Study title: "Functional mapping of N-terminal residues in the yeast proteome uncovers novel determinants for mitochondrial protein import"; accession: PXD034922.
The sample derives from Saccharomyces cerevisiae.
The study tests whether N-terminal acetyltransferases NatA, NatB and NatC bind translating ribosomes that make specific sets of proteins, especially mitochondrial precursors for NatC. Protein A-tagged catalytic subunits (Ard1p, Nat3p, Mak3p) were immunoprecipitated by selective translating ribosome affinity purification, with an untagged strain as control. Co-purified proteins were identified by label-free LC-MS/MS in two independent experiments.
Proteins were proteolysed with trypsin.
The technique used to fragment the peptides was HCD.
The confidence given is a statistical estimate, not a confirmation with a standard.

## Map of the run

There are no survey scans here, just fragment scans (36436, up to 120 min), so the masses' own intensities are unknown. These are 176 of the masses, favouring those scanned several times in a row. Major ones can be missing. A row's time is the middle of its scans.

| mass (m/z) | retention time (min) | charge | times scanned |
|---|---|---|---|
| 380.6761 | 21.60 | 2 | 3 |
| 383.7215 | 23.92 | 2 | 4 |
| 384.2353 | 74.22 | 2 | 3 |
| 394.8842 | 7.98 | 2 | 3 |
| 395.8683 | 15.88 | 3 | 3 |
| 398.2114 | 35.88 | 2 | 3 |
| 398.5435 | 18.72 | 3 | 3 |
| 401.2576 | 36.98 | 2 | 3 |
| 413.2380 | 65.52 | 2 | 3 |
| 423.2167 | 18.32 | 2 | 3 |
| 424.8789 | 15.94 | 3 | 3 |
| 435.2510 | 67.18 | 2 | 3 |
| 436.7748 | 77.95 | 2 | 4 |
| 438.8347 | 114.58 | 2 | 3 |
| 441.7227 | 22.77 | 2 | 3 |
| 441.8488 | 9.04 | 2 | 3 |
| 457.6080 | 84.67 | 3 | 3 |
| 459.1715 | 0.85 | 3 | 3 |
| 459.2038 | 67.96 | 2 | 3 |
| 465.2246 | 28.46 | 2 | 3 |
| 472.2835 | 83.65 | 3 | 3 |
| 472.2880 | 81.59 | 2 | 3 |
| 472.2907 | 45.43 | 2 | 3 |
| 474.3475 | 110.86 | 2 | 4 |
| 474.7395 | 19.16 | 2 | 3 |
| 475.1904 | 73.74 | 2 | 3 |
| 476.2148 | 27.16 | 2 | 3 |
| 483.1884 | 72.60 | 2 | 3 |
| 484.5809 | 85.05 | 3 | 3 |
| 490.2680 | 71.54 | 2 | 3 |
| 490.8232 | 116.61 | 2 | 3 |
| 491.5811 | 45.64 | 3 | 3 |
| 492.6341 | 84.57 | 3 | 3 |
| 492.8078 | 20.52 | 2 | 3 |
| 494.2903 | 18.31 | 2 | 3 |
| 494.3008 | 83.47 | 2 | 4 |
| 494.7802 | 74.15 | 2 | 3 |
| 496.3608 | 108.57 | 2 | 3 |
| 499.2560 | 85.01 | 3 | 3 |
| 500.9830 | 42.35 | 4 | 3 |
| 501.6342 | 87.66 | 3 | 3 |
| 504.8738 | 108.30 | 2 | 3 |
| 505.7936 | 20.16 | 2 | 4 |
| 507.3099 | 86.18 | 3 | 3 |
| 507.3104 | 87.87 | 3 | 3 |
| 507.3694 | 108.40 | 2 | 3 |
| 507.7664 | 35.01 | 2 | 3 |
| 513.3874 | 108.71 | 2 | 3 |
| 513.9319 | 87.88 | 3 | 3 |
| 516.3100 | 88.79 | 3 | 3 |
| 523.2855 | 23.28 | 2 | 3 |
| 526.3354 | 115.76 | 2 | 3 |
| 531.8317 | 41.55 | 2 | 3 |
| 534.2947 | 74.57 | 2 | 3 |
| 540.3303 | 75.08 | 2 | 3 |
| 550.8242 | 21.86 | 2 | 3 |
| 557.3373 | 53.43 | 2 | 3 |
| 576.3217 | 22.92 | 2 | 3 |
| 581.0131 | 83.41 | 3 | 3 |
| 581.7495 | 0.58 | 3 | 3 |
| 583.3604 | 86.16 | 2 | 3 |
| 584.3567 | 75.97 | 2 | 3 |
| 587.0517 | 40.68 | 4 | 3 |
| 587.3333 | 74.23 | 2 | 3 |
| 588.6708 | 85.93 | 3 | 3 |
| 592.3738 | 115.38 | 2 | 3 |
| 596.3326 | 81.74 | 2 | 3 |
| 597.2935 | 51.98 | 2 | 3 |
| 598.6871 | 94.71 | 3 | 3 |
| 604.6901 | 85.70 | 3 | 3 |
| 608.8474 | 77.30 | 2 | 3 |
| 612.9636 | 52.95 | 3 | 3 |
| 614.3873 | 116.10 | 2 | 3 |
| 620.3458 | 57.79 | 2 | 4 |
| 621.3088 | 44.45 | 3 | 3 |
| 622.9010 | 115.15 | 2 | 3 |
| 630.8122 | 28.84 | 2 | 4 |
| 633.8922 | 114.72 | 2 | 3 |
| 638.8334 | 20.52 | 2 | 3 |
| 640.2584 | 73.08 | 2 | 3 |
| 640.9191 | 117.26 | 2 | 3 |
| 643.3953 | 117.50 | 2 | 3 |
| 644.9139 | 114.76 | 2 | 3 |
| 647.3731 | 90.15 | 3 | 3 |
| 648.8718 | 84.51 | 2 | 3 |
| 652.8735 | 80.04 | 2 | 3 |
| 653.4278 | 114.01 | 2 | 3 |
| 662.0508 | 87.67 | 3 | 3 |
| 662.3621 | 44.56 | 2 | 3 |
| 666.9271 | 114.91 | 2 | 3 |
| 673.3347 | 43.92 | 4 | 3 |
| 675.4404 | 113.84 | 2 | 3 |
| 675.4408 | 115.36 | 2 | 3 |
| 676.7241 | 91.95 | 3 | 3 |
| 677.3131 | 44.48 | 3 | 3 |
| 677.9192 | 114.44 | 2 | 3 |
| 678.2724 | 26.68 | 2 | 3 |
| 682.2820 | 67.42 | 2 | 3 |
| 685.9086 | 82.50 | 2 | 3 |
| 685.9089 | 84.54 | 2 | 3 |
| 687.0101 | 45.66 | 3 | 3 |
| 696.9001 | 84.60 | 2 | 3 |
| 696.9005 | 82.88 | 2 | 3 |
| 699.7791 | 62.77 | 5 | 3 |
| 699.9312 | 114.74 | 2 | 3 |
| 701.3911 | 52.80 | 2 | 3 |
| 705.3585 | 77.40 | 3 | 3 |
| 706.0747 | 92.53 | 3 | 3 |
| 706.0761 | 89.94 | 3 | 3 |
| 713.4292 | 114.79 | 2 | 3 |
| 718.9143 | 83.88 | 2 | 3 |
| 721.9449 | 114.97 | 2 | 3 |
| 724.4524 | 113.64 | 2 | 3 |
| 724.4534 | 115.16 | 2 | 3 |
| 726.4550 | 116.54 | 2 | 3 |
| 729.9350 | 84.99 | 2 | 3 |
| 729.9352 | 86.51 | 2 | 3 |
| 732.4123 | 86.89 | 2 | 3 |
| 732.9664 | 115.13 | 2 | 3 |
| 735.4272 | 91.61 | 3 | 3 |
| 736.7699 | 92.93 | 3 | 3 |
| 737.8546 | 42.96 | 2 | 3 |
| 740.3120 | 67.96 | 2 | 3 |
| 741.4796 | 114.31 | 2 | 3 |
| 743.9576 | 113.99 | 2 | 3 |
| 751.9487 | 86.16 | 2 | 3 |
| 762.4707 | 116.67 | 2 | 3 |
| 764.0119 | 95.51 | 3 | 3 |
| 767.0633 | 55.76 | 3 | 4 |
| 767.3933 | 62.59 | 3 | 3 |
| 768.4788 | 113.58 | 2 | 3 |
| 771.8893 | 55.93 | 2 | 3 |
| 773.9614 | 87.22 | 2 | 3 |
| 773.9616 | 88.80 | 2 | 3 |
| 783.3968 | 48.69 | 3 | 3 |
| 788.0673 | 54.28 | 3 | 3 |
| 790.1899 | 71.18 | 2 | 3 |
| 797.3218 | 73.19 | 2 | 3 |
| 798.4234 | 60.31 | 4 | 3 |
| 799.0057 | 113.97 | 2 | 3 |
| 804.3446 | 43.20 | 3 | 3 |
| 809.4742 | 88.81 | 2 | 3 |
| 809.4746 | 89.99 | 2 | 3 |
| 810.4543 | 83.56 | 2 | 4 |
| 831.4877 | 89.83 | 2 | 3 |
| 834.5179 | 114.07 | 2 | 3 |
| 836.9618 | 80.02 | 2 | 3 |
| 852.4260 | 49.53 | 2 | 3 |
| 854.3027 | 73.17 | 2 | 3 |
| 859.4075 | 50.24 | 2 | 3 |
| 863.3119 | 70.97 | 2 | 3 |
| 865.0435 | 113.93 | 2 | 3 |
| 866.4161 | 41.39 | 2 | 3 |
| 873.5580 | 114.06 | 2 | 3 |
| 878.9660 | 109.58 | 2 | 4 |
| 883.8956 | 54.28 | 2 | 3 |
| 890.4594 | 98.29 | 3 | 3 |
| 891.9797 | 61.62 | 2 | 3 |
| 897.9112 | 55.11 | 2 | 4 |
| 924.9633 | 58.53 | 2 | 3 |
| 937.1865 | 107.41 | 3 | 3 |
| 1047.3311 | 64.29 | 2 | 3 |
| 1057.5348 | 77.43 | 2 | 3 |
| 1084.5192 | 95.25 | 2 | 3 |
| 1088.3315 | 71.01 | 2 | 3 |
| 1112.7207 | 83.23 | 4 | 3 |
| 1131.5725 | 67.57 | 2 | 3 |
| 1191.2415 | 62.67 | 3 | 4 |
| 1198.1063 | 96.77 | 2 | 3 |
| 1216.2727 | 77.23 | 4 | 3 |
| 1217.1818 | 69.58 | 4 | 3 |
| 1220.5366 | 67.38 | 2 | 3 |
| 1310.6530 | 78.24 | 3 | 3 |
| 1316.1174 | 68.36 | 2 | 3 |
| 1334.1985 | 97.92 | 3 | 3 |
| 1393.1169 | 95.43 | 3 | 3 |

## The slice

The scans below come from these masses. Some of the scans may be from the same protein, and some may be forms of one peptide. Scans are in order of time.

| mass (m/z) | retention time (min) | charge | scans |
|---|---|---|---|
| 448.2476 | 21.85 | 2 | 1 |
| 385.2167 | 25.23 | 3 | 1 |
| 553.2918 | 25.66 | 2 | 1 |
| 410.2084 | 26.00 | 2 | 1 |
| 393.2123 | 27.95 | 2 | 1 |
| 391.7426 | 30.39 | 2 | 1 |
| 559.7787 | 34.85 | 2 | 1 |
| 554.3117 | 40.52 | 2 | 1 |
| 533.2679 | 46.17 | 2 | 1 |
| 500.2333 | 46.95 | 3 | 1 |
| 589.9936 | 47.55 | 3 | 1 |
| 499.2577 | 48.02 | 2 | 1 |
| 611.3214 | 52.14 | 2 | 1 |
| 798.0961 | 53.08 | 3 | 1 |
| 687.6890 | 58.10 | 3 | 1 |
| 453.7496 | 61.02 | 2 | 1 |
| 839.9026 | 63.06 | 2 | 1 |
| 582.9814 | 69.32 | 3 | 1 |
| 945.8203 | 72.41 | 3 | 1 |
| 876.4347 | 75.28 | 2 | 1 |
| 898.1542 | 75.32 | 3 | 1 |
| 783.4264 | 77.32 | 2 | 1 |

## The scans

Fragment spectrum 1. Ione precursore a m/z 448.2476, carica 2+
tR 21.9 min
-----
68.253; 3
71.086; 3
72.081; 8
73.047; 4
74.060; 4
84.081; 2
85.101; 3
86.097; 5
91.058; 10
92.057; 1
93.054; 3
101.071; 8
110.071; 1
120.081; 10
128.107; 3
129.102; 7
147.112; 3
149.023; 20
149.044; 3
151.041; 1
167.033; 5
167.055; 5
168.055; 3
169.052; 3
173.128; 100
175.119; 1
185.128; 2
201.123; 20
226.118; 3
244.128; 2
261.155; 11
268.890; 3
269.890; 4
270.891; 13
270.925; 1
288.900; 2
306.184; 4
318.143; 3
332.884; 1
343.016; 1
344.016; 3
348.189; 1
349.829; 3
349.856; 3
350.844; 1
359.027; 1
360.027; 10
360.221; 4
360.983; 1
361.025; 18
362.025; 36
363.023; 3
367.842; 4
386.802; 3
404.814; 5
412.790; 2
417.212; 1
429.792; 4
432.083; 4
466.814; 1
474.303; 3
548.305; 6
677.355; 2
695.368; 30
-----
Match: ISFLSNSK
Confidence: 80%
Competing matches: none found
Peak identities:
-----
68.253; 3 "?"
71.086; 3 "?"
72.081; 8 "?"
73.047; 4 "?"
74.060; 4 "?"
84.081; 2 "imm K-NH3"
85.101; 3 "?"
86.097; 5 "imm L/I"
91.058; 10 "?"
92.057; 1 "?"
93.054; 3 "?"
101.071; 8 "?"
110.071; 1 "?"
120.081; 10 "imm F"
128.107; 3 "?"
129.102; 7 "y1-H2O"
147.112; 3 "y1"
149.023; 20 "?"
149.044; 3 "?"
151.041; 1 "?"
167.033; 5 "?"
167.055; 5 "?"
168.055; 3 "?"
169.052; 3 "?"
173.128; 100 "a2"
175.119; 1 "?"
185.128; 2 "?"
201.123; 20 "b2"
226.118; 3 "?"
244.128; 2 "?"
261.155; 11 "?"
268.890; 3 "?"
269.890; 4 "?"
270.891; 13 "?"
270.925; 1 "?"
288.900; 2 "?"
306.184; 4 "?"
318.143; 3 "?"
332.884; 1 "?"
343.016; 1 "?"
344.016; 3 "?"
348.189; 1 "b3"
349.829; 3 "?"
349.856; 3 "?"
350.844; 1 "?"
359.027; 1 "?"
360.027; 10 "?"
360.221; 4 "?"
360.983; 1 "?"
361.025; 18 "?"
362.025; 36 "?"
363.023; 3 "?"
367.842; 4 "?"
386.802; 3 "?"
404.814; 5 "?"
412.790; 2 "?"
417.212; 1 "y4-H2O"
429.792; 4 "?"
432.083; 4 "?"
466.814; 1 "?"
474.303; 3 "?"
548.305; 6 "b5"
677.355; 2 "y6-H2O"
695.368; 30 "y6"
-----

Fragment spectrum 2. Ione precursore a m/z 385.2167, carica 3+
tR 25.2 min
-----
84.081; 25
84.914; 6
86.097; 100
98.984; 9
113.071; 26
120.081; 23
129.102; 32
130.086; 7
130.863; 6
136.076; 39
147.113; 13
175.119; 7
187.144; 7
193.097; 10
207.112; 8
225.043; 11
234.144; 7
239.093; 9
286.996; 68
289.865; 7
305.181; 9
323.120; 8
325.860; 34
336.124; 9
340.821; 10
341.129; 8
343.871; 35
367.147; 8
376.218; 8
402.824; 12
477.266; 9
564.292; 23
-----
Match: FRPYLTAASK
Confidence: 99%
Competing matches: none found
Peak identities:
-----
84.081; 25 "imm K-NH3"
84.914; 6 "?"
86.097; 100 "imm L/I"
98.984; 9 "?"
113.071; 26 "?"
120.081; 23 "imm F"
129.102; 32 "y1-H2O"
130.086; 7 "y1-NH3"
130.863; 6 "?"
136.076; 39 "imm Y"
147.113; 13 "y1"
175.119; 7 "?"
187.144; 7 "?"
193.097; 10 "?"
207.112; 8 "?"
225.043; 11 "?"
234.144; 7 "y2"
239.093; 9 "?"
286.996; 68 "?"
289.865; 7 "?"
305.181; 9 "y3"
323.120; 8 "?"
325.860; 34 "?"
336.124; 9 "?"
340.821; 10 "?"
341.129; 8 "?"
343.871; 35 "?"
367.147; 8 "?"
376.218; 8 "y4"
402.824; 12 "?"
477.266; 9 "y5"
564.292; 23 "b4"
-----

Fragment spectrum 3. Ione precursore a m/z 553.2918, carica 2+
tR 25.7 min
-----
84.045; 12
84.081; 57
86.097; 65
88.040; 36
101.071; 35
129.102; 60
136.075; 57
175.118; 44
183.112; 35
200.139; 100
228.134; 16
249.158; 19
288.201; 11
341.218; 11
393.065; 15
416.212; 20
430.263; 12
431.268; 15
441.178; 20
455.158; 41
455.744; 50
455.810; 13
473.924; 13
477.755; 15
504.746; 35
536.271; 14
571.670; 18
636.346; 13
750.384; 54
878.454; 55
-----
Match: NLQNNAYIR
Confidence: 99%
Competing matches: none found
Peak identities:
-----
84.045; 12 "imm Q-NH3"
84.081; 57 "?"
86.097; 65 "imm L/I"
88.040; 36 "?"
101.071; 35 "imm Q"
129.102; 60 "?"
136.075; 57 "imm Y"
175.118; 44 "y1"
183.112; 35 "?"
200.139; 100 "a2"
228.134; 16 "b2"
249.158; 19 "?"
288.201; 11 "y2"
341.218; 11 "?"
393.065; 15 "?"
416.212; 20 "?"
430.263; 12 "?"
431.268; 15 "?"
441.178; 20 "?"
455.158; 41 "?"
455.744; 50 "?"
455.810; 13 "?"
473.924; 13 "?"
477.755; 15 "?"
504.746; 35 "?"
536.271; 14 "?"
571.670; 18 "?"
636.346; 13 "y5"
750.384; 54 "y6"
878.454; 55 "y7"
-----

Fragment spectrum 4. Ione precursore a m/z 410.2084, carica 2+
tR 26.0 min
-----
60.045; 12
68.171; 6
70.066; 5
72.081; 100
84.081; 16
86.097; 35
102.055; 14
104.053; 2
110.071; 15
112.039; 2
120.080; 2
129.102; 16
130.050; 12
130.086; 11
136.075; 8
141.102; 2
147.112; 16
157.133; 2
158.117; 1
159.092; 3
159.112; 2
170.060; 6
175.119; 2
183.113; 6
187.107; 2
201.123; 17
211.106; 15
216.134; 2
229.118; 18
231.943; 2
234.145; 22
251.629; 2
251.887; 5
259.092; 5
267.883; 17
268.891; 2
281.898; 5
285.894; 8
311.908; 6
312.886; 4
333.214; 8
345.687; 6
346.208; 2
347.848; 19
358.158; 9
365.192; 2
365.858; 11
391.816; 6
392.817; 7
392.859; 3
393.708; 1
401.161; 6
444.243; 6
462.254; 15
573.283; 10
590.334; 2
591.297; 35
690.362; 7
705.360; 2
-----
Match: (+42.01)-SVEEVSK
Confidence: 99%
Competing matches: none found
Peak identities:
-----
60.045; 12 "imm S"
68.171; 6 "?"
70.066; 5 "?"
72.081; 100 "imm V"
84.081; 16 "imm K-NH3"
86.097; 35 "?"
102.055; 14 "a1"
104.053; 2 "?"
110.071; 15 "?"
112.039; 2 "?"
120.080; 2 "?"
129.102; 16 "y1-H2O"
130.050; 12 "b1"
130.086; 11 "y1-NH3"
136.075; 8 "?"
141.102; 2 "?"
147.112; 16 "y1"
157.133; 2 "?"
158.117; 1 "?"
159.092; 3 "?"
159.112; 2 "VS-CO internal"
170.060; 6 "?"
175.119; 2 "?"
183.113; 6 "?"
187.107; 2 "VS internal"
201.123; 17 "a2"
211.106; 15 "b2-H2O"
216.134; 2 "y2-H2O"
229.118; 18 "b2"
231.943; 2 "?"
234.145; 22 "y2"
251.629; 2 "?"
251.887; 5 "?"
259.092; 5 "EE internal"
267.883; 17 "?"
268.891; 2 "?"
281.898; 5 "?"
285.894; 8 "?"
311.908; 6 "?"
312.886; 4 "?"
333.214; 8 "y3"
345.687; 6 "y6^2"
346.208; 2 "?"
347.848; 19 "?"
358.158; 9 "b3"
365.192; 2 "?"
365.858; 11 "?"
391.816; 6 "?"
392.817; 7 "?"
392.859; 3 "?"
393.708; 1 "?"
401.161; 6 "?"
444.243; 6 "y4-H2O"
462.254; 15 "y4"
573.283; 10 "y5-H2O"
590.334; 2 "?"
591.297; 35 "y5"
690.362; 7 "y6"
705.360; 2 "?"
-----

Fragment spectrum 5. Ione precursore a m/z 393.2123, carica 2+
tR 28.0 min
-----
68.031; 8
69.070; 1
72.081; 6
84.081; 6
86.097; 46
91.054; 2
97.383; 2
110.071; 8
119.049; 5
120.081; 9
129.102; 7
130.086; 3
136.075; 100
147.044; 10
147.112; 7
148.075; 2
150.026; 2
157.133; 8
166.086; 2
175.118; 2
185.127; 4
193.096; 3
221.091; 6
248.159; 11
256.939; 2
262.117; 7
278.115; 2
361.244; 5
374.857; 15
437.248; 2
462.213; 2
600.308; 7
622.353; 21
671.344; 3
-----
Match: YGGFITK
Confidence: 99%
Competing matches: none found
Peak identities:
-----
68.031; 8 "?"
69.070; 1 "?"
72.081; 6 "?"
84.081; 6 "imm K-NH3"
86.097; 46 "imm L/I"
91.054; 2 "?"
97.383; 2 "?"
110.071; 8 "?"
119.049; 5 "?"
120.081; 9 "imm F"
129.102; 7 "y1-H2O"
130.086; 3 "y1-NH3"
136.075; 100 "imm Y"
147.044; 10 "?"
147.112; 7 "y1"
148.075; 2 "?"
150.026; 2 "?"
157.133; 8 "?"
166.086; 2 "?"
175.118; 2 "?"
185.127; 4 "?"
193.096; 3 "a2"
221.091; 6 "b2"
248.159; 11 "y2"
256.939; 2 "?"
262.117; 7 "GGF internal"
278.115; 2 "b3"
361.244; 5 "y3"
374.857; 15 "?"
437.248; 2 "?"
462.213; 2 "?"
600.308; 7 "?"
622.353; 21 "y6"
671.344; 3 "?"
-----

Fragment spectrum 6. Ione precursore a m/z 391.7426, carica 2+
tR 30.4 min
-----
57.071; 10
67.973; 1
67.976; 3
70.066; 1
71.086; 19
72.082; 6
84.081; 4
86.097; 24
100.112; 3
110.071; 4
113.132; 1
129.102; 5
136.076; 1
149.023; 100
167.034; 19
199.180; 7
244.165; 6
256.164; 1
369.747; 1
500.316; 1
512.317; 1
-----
Match: unassigned

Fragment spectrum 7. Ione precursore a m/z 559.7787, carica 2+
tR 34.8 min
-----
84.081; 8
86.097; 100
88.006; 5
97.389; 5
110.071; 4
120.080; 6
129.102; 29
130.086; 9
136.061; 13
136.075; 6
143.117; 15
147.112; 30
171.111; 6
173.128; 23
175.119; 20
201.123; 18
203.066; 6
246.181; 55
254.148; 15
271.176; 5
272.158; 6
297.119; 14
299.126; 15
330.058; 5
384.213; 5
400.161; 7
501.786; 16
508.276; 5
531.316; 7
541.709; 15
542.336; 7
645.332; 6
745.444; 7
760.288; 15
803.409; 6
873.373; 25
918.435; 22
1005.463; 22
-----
Match: LSDSAHFDVK
Confidence: 99%
Competing matches: none found
Peak identities:
-----
84.081; 8 "imm K-NH3"
86.097; 100 "imm L/I"
88.006; 5 "?"
97.389; 5 "?"
110.071; 4 "imm H"
120.080; 6 "imm F"
129.102; 29 "y1-H2O"
130.086; 9 "y1-NH3"
136.061; 13 "?"
136.075; 6 "?"
143.117; 15 "?"
147.112; 30 "y1"
171.111; 6 "?"
173.128; 23 "a2"
175.119; 20 "?"
201.123; 18 "b2"
203.066; 6 "SD internal"
246.181; 55 "y2"
254.148; 15 "?"
271.176; 5 "?"
272.158; 6 "?"
297.119; 14 "?"
299.126; 15 "?"
330.058; 5 "?"
384.213; 5 "?"
400.161; 7 "HFD internal"
501.786; 16 "?"
508.276; 5 "y4"
531.316; 7 "?"
541.709; 15 "?"
542.336; 7 "?"
645.332; 6 "y5"
745.444; 7 "?"
760.288; 15 "?"
803.409; 6 "y7"
873.373; 25 "b8"
918.435; 22 "y8"
1005.463; 22 "y9"
-----

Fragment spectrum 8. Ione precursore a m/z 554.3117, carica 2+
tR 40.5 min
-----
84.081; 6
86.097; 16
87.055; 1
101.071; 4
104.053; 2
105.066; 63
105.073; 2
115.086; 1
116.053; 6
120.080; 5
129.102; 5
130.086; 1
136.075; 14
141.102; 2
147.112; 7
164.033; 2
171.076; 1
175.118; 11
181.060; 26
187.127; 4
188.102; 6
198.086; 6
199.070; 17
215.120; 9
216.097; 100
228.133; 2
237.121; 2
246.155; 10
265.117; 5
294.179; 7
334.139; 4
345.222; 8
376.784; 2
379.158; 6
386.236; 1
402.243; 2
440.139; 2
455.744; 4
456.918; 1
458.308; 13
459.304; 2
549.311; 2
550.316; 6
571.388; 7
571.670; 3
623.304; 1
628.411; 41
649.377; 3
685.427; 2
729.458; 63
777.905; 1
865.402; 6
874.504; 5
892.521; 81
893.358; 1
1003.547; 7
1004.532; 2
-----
Match: SQYTGLLVAR
Confidence: 99%
Competing matches: none found
Peak identities:
-----
84.081; 6 "?"
86.097; 16 "imm L/I"
87.055; 1 "?"
101.071; 4 "imm Q"
104.053; 2 "?"
105.066; 63 "?"
105.073; 2 "?"
115.086; 1 "?"
116.053; 6 "?"
120.080; 5 "?"
129.102; 5 "?"
130.086; 1 "?"
136.075; 14 "imm Y"
141.102; 2 "?"
147.112; 7 "?"
164.033; 2 "?"
171.076; 1 "?"
175.118; 11 "y1"
181.060; 26 "?"
187.127; 4 "?"
188.102; 6 "a2"
198.086; 6 "b2-H2O"
199.070; 17 "b2-NH3"
215.120; 9 "?"
216.097; 100 "b2"
228.133; 2 "?"
237.121; 2 "YT-CO internal"
246.155; 10 "y2"
265.117; 5 "YT internal"
294.179; 7 "?"
334.139; 4 "?"
345.222; 8 "y3"
376.784; 2 "?"
379.158; 6 "b3"
386.236; 1 "?"
402.243; 2 "?"
440.139; 2 "?"
455.744; 4 "?"
456.918; 1 "?"
458.308; 13 "y4"
459.304; 2 "?"
549.311; 2 "?"
550.316; 6 "?"
571.388; 7 "y5"
571.670; 3 "?"
623.304; 1 "?"
628.411; 41 "y6"
649.377; 3 "?"
685.427; 2 "?"
729.458; 63 "y7"
777.905; 1 "?"
865.402; 6 "?"
874.504; 5 "y8-H2O"
892.521; 81 "y8"
893.358; 1 "?"
1003.547; 7 "y9-NH3"
1004.532; 2 "?"
-----

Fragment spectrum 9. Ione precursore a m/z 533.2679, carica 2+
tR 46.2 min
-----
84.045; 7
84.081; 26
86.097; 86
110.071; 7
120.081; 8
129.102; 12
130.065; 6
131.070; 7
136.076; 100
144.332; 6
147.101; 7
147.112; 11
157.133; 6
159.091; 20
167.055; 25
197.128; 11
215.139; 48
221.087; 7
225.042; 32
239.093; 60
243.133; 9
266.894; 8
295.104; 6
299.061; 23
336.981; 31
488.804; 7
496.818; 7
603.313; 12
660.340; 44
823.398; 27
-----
Match: ELYGPDLMK
Confidence: 99%
Competing matches: none found
Peak identities:
-----
84.045; 7 "imm E-H2O"
84.081; 26 "imm K-NH3"
86.097; 86 "imm L/I"
110.071; 7 "?"
120.081; 8 "?"
129.102; 12 "y1-H2O"
130.065; 6 "?"
131.070; 7 "?"
136.076; 100 "imm Y"
144.332; 6 "?"
147.101; 7 "?"
147.112; 11 "y1"
157.133; 6 "?"
159.091; 20 "?"
167.055; 25 "?"
197.128; 11 "?"
215.139; 48 "a2"
221.087; 7 "?"
225.042; 32 "?"
239.093; 60 "?"
243.133; 9 "b2"
266.894; 8 "?"
295.104; 6 "?"
299.061; 23 "?"
336.981; 31 "?"
488.804; 7 "?"
496.818; 7 "?"
603.313; 12 "y5"
660.340; 44 "y6"
823.398; 27 "y7"
-----

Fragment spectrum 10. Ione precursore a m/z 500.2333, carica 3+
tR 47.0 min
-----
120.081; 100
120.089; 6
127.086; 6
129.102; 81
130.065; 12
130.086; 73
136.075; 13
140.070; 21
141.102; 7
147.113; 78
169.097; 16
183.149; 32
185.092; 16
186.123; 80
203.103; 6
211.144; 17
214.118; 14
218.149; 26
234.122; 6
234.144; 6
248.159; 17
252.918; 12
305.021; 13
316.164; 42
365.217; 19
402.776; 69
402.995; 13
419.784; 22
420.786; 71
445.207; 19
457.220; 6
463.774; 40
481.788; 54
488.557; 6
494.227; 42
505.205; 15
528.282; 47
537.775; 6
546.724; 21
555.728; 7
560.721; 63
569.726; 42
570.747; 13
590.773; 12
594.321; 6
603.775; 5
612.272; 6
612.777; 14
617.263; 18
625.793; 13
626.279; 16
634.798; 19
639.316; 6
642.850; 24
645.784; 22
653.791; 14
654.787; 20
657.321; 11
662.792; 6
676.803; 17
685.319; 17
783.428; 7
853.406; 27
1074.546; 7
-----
Match: M(+15.99)NYELNANKEEK
Confidence: 55%
Competing matches: none found
Peak identities:
-----
120.081; 100 "?"
120.089; 6 "?"
127.086; 6 "?"
129.102; 81 "y1-H2O"
130.065; 12 "?"
130.086; 73 "y1-NH3"
136.075; 13 "imm Y"
140.070; 21 "?"
141.102; 7 "?"
147.113; 78 "y1"
169.097; 16 "?"
183.149; 32 "?"
185.092; 16 "?"
186.123; 80 "?"
203.103; 6 "y3^2"
211.144; 17 "?"
214.118; 14 "?"
218.149; 26 "?"
234.122; 6 "?"
234.144; 6 "?"
248.159; 17 "?"
252.918; 12 "?"
305.021; 13 "?"
316.164; 42 "?"
365.217; 19 "?"
402.776; 69 "?"
402.995; 13 "?"
419.784; 22 "?"
420.786; 71 "?"
445.207; 19 "?"
457.220; 6 "?"
463.774; 40 "?"
481.788; 54 "?"
488.557; 6 "?"
494.227; 42 "p-H2O^3"
505.205; 15 "?"
528.282; 47 "?"
537.775; 6 "y9^2"
546.724; 21 "?"
555.728; 7 "?"
560.721; 63 "?"
569.726; 42 "?"
570.747; 13 "?"
590.773; 12 "?"
594.321; 6 "?"
603.775; 5 "?"
612.272; 6 "b10^2"
612.777; 14 "?"
617.263; 18 "?"
625.793; 13 "?"
626.279; 16 "?"
634.798; 19 "?"
639.316; 6 "?"
642.850; 24 "?"
645.784; 22 "?"
653.791; 14 "?"
654.787; 20 "?"
657.321; 11 "?"
662.792; 6 "?"
676.803; 17 "?"
685.319; 17 "?"
783.428; 7 "?"
853.406; 27 "?"
1074.546; 7 "y9"
-----

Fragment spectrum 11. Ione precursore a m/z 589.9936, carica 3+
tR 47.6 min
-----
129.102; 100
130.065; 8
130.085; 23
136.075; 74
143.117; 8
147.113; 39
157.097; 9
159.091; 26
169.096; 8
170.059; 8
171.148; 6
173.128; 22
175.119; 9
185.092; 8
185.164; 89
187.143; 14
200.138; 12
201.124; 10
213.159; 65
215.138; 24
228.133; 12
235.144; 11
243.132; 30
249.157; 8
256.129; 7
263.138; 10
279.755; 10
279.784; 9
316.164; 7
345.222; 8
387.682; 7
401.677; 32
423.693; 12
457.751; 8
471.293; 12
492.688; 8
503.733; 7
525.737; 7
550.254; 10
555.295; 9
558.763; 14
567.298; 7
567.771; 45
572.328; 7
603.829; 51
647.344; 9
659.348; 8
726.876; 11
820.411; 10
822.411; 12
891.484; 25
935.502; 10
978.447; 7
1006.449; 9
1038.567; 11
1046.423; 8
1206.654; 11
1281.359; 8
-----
Match: VLVYSPAFYEKPNLK
Confidence: 99%
Competing matches: none found
Peak identities:
-----
129.102; 100 "y1-H2O"
130.065; 8 "?"
130.085; 23 "y1-NH3"
136.075; 74 "imm Y"
143.117; 8 "?"
147.113; 39 "y1"
157.097; 9 "?"
159.091; 26 "?"
169.096; 8 "?"
170.059; 8 "?"
171.148; 6 "?"
173.128; 22 "?"
175.119; 9 "?"
185.092; 8 "?"
185.164; 89 "a2"
187.143; 14 "?"
200.138; 12 "?"
201.124; 10 "?"
213.159; 65 "b2"
215.138; 24 "?"
228.133; 12 "?"
235.144; 11 "?"
243.132; 30 "?"
249.157; 8 "?"
256.129; 7 "SPA internal"
263.138; 10 "?"
279.755; 10 "?"
279.784; 9 "?"
316.164; 7 "PAF internal"
345.222; 8 "?"
387.682; 7 "?"
401.677; 32 "?"
423.693; 12 "?"
457.751; 8 "?"
471.293; 12 "y4"
492.688; 8 "?"
503.733; 7 "?"
525.737; 7 "?"
550.254; 10 "?"
555.295; 9 "y9^2"
558.763; 14 "?"
567.298; 7 "?"
567.771; 45 "?"
572.328; 7 "?"
603.829; 51 "y10^2"
647.344; 9 "y11^2"
659.348; 8 "?"
726.876; 11 "?"
820.411; 10 "?"
822.411; 12 "?"
891.484; 25 "y7"
935.502; 10 "?"
978.447; 7 "?"
1006.449; 9 "?"
1038.567; 11 "y8"
1046.423; 8 "?"
1206.654; 11 "y10"
1281.359; 8 "?"
-----

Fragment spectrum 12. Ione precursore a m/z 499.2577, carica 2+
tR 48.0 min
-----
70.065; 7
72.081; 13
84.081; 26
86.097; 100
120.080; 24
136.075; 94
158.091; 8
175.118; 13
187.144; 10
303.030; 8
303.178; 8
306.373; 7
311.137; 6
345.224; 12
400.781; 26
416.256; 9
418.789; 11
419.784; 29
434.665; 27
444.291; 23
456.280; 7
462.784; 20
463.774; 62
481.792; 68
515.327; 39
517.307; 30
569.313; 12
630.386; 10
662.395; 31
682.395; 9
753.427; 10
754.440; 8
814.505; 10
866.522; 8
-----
Match: GDYFAVGLR
Confidence: 99%
Competing matches: none found
Peak identities:
-----
70.065; 7 "?"
72.081; 13 "imm V"
84.081; 26 "?"
86.097; 100 "imm L/I"
120.080; 24 "imm F"
136.075; 94 "imm Y"
158.091; 8 "y1-NH3"
175.118; 13 "y1"
187.144; 10 "?"
303.030; 8 "?"
303.178; 8 "?"
306.373; 7 "?"
311.137; 6 "YF internal"
345.224; 12 "y3"
400.781; 26 "?"
416.256; 9 "?"
418.789; 11 "?"
419.784; 29 "?"
434.665; 27 "?"
444.291; 23 "y4"
456.280; 7 "?"
462.784; 20 "?"
463.774; 62 "?"
481.792; 68 "?"
515.327; 39 "y5"
517.307; 30 "?"
569.313; 12 "?"
630.386; 10 "?"
662.395; 31 "y6"
682.395; 9 "?"
753.427; 10 "?"
754.440; 8 "?"
814.505; 10 "?"
866.522; 8 "?"
-----

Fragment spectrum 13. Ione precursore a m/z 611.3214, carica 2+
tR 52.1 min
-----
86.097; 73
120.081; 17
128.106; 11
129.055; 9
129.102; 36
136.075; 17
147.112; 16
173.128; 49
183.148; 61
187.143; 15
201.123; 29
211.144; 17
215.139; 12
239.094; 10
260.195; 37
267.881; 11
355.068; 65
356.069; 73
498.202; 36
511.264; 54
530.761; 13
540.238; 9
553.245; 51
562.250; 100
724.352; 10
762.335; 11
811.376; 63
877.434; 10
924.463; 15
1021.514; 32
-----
Match: VTPLSFSDDLK
Confidence: 99%
Competing matches: none found
Peak identities:
-----
86.097; 73 "imm L/I"
120.081; 17 "imm F"
128.106; 11 "?"
129.055; 9 "?"
129.102; 36 "y1-H2O"
136.075; 17 "?"
147.112; 16 "y1"
173.128; 49 "a2"
183.148; 61 "PL-CO internal"
187.143; 15 "?"
201.123; 29 "b2"
211.144; 17 "PL internal"
215.139; 12 "?"
239.094; 10 "?"
260.195; 37 "y2"
267.881; 11 "?"
355.068; 65 "?"
356.069; 73 "?"
498.202; 36 "?"
511.264; 54 "y9^2"
530.761; 13 "?"
540.238; 9 "?"
553.245; 51 "?"
562.250; 100 "?"
724.352; 10 "y6"
762.335; 11 "?"
811.376; 63 "y7"
877.434; 10 "?"
924.463; 15 "y8"
1021.514; 32 "y9"
-----

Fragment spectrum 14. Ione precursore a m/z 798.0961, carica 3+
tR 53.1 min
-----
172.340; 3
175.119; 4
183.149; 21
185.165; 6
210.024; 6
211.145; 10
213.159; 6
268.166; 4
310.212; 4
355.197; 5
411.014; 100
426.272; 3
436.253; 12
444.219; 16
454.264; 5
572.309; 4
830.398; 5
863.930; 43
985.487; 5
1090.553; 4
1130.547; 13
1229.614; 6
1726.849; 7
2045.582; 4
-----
Match: VLPLGSVPEGTIVSNVEEKPGDR
Confidence: 90%
Competing matches: none found
Peak identities:
-----
172.340; 3 "?"
175.119; 4 "y1"
183.149; 21 "LP-CO internal"
185.165; 6 "a2"
210.024; 6 "?"
211.145; 10 "LP internal"
213.159; 6 "b2"
268.166; 4 "PLG internal"
310.212; 4 "b3"
355.197; 5 "EKP internal"
411.014; 100 "?"
426.272; 3 "?"
436.253; 12 "?"
444.219; 16 "y4"
454.264; 5 "PLGSV internal"
572.309; 4 "y5"
830.398; 5 "y7"
863.930; 43 "y16^2"
985.487; 5 "y19^2"
1090.553; 4 "y21^2"
1130.547; 13 "y10"
1229.614; 6 "y11"
1726.849; 7 "y16"
2045.582; 4 "?"
-----

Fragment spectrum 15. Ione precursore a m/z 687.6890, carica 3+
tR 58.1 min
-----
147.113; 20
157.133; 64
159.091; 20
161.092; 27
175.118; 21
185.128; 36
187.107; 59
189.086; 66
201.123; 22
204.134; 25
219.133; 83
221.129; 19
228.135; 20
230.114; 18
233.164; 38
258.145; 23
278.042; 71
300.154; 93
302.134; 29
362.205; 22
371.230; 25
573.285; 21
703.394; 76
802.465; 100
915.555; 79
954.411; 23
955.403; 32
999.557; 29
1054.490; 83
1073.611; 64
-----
Match: no confident match

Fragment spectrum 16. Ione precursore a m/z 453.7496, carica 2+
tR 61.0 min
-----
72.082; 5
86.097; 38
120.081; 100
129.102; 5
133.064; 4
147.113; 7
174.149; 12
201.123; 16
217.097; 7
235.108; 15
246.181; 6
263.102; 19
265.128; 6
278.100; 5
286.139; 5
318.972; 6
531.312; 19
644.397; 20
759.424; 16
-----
Match: FDIGDLVK
Confidence: 99%
Competing matches: none found
Peak identities:
-----
72.082; 5 "imm V"
86.097; 38 "imm L/I"
120.081; 100 "imm F"
129.102; 5 "y1-H2O"
133.064; 4 "?"
147.113; 7 "y1"
174.149; 12 "?"
201.123; 16 "?"
217.097; 7 "?"
235.108; 15 "a2"
246.181; 6 "y2"
263.102; 19 "b2"
265.128; 6 "?"
278.100; 5 "?"
286.139; 5 "DIG internal"
318.972; 6 "?"
531.312; 19 "y5"
644.397; 20 "y6"
759.424; 16 "y7"
-----

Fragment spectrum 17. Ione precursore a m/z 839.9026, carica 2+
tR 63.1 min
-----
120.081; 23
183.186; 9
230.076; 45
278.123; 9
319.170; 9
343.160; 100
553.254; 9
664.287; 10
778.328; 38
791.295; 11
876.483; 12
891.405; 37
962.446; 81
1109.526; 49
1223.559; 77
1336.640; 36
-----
Match: NDLLNFALNSEEGSR
Confidence: 99%
Competing matches: none found
Peak identities:
-----
120.081; 23 "imm F"
183.186; 9 "?"
230.076; 45 "b2"
278.123; 9 "?"
319.170; 9 "y3"
343.160; 100 "b3"
553.254; 9 "b5-NH3"
664.287; 10 "y6"
778.328; 38 "y7"
791.295; 11 "?"
876.483; 12 "?"
891.405; 37 "y8"
962.446; 81 "y9"
1109.526; 49 "y10"
1223.559; 77 "y11"
1336.640; 36 "y12"
-----

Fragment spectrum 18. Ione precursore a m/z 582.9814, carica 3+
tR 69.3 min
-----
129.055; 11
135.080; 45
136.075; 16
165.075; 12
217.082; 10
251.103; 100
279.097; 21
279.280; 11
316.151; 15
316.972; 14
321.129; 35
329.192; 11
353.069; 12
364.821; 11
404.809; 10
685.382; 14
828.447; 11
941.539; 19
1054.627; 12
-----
Match: DYVSEVIIEELKGPR
Confidence: 90%
Competing matches: none found
Peak identities:
-----
129.055; 11 "?"
135.080; 45 "?"
136.075; 16 "imm Y"
165.075; 12 "?"
217.082; 10 "SE internal"
251.103; 100 "a2"
279.097; 21 "b2"
279.280; 11 "?"
316.151; 15 "VSE internal"
316.972; 14 "?"
321.129; 35 "?"
329.192; 11 "y3"
353.069; 12 "?"
364.821; 11 "?"
404.809; 10 "?"
685.382; 14 "y12^2"
828.447; 11 "y7"
941.539; 19 "y8"
1054.627; 12 "y9"
-----

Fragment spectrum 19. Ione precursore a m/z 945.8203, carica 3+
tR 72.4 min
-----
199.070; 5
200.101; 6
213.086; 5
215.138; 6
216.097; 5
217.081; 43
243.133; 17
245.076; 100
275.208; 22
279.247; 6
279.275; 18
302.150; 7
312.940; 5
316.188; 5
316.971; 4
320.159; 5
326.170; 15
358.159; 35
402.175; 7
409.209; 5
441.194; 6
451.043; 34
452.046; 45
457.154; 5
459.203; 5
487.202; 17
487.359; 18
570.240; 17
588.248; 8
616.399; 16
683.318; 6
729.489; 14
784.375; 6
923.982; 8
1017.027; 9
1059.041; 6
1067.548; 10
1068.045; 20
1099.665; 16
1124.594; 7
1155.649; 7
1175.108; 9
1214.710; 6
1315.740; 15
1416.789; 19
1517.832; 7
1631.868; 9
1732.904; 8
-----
Match: DEIETLTWNTNTTTDEQLLELVKK isolated at M+1
Confidence: 98%
Competing matches: none found
Peak identities:
-----
199.070; 5 "?"
200.101; 6 "?"
213.086; 5 "?"
215.138; 6 "TL internal"
216.097; 5 "NT internal"
217.081; 43 "a2"
243.133; 17 "EI internal"
245.076; 100 "b2"
275.208; 22 "y2"
279.247; 6 "?"
279.275; 18 "?"
302.150; 7 "?"
312.940; 5 "?"
316.188; 5 "?"
316.971; 4 "?"
320.159; 5 "?"
326.170; 15 "?"
358.159; 35 "b3"
402.175; 7 "TWN internal"
409.209; 5 "?"
441.194; 6 "?"
451.043; 34 "?"
452.046; 45 "?"
457.154; 5 "?"
459.203; 5 "a4"
487.202; 17 "b4"
487.359; 18 "y4"
570.240; 17 "b5-H2O"
588.248; 8 "b5"
616.399; 16 "y5"
683.318; 6 "b6-H2O"
729.489; 14 "y6"
784.375; 6 "b7-H2O"
923.982; 8 "y16^2"
1017.027; 9 "y17^2"
1059.041; 6 "y18-NH3^2"
1067.548; 10 "y18^2"
1068.045; 20 "y18^2+i"
1099.665; 16 "y9"
1124.594; 7 "?"
1155.649; 7 "?"
1175.108; 9 "?"
1214.710; 6 "?"
1315.740; 15 "y11"
1416.789; 19 "y12"
1517.832; 7 "y13"
1631.868; 9 "y14"
1732.904; 8 "y15"
-----

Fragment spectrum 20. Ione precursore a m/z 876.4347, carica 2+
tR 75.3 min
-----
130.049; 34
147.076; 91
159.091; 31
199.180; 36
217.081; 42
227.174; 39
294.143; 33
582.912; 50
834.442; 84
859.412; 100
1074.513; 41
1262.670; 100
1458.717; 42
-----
Match: SESWSDLLRPVTSFQ
Confidence: 90%
Competing matches: none found
Peak identities:
-----
130.049; 34 "y1-NH3"
147.076; 91 "y1"
159.091; 31 "imm W"
199.180; 36 "LL-CO internal"
217.081; 42 "b2"
227.174; 39 "LL internal"
294.143; 33 "y2"
582.912; 50 "?"
834.442; 84 "y7"
859.412; 100 "?"
1074.513; 41 "b9"
1262.670; 100 "y11"
1458.717; 42 "b13"
-----

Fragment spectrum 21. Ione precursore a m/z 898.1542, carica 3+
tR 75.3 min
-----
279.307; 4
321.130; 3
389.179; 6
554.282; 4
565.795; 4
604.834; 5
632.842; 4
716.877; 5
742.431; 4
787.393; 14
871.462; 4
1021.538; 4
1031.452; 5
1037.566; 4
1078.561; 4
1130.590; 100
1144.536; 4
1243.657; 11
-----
Match: QKLNPDDLLLNNAIPYQFATYLK
Confidence: 60%
Competing matches: none found
Peak identities:
-----
279.307; 4 "?"
321.130; 3 "?"
389.179; 6 "PYQ internal"
554.282; 4 "PDDLL internal"
565.795; 4 "y9^2"
604.834; 5 "?"
632.842; 4 "b11^2"
716.877; 5 "b13-NH3^2"
742.431; 4 "?"
787.393; 14 "?"
871.462; 4 "?"
1021.538; 4 "?"
1031.452; 5 "?"
1037.566; 4 "b9"
1078.561; 4 "?"
1130.590; 100 "y9"
1144.536; 4 "?"
1243.657; 11 "y10"
-----

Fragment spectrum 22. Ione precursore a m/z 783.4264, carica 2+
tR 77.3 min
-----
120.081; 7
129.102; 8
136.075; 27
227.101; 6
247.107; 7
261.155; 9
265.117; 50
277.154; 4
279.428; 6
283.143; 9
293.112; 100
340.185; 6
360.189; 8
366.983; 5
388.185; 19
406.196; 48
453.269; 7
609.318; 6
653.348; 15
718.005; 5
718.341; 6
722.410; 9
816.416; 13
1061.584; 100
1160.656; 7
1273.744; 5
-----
Match: EYIVPEILEAYVK
Confidence: 90%
Competing matches: none found
Peak identities:
-----
120.081; 7 "?"
129.102; 8 "y1-H2O"
136.075; 27 "imm Y"
227.101; 6 "PE internal"
247.107; 7 "?"
261.155; 9 "?"
265.117; 50 "a2"
277.154; 4 "YI internal"
279.428; 6 "?"
283.143; 9 "?"
293.112; 100 "b2"
340.185; 6 "PEI internal"
360.189; 8 "?"
366.983; 5 "?"
388.185; 19 "b3-H2O"
406.196; 48 "b3"
453.269; 7 "PEIL internal"
609.318; 6 "y5"
653.348; 15 "PEILEA internal"
718.005; 5 "?"
718.341; 6 "?"
722.410; 9 "y6"
816.416; 13 "?"
1061.584; 100 "y9"
1160.656; 7 "y10"
1273.744; 5 "y11"
-----

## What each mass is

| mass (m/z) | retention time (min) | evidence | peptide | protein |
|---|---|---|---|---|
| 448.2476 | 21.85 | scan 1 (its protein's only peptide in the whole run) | ISFLSNSK (uncertain) | ZNF1, if the peptide is right (rests on one peptide) |
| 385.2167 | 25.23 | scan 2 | FRPYLTAASK | YMR310C |
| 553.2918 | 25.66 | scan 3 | NLQNNAYIR | SEA4 |
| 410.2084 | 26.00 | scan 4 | (+42.01)-SVEEVSK | CDC33 |
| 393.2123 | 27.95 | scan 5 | YGGFITK | TIM44 |
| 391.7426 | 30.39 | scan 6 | unknown | - |
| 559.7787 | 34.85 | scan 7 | LSDSAHFDVK | CDC33 |
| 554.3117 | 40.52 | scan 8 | SQYTGLLVAR | TIM44 |
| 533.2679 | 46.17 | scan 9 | ELYGPDLMK | RFC2 |
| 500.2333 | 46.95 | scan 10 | M(+15.99)NYELNANKEEK (uncertain) | YGR026W, if the peptide is right |
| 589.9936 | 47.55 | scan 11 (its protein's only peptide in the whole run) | VLVYSPAFYEKPNLK | HIR2 (rests on one peptide) |
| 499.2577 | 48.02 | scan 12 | GDYFAVGLR | MAK11 |
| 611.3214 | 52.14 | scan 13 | VTPLSFSDDLK | RTT107 |
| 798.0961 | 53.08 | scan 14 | VLPLGSVPEGTIVSNVEEKPGDR | RPL2B |
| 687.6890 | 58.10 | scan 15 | unknown | - |
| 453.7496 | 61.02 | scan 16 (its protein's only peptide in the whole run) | FDIGDLVK | YHC1 (rests on one peptide) |
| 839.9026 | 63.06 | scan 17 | NDLLNFALNSEEGSR | PEP5 |
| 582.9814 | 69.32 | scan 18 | DYVSEVIIEELKGPR | MSW1 |
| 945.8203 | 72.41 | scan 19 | DEIETLTWNTNTTTDEQLLELVKK isolated at M+1 | ETR1 |
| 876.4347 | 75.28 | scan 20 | SESWSDLLRPVTSFQ | CDC33 |
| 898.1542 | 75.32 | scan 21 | QKLNPDDLLLNNAIPYQFATYLK (uncertain) | YCK3, if the peptide is right |
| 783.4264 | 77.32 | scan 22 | EYIVPEILEAYVK | TIM44 |

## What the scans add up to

- Scans 4, 7 and 20: 3 peptides of Eukaryotic translation initiation factor 4E (CDC33, P07260). These scans cover residues 2-8, 27-36 and 55-69 of its 213 residues.
- Scans 5, 8 and 22: 3 peptides of Mitochondrial import inner membrane translocase subunit TIM44 (TIM44, Q01852). These scans cover residues 23-32, 171-177 and 295-307 of its 431 residues.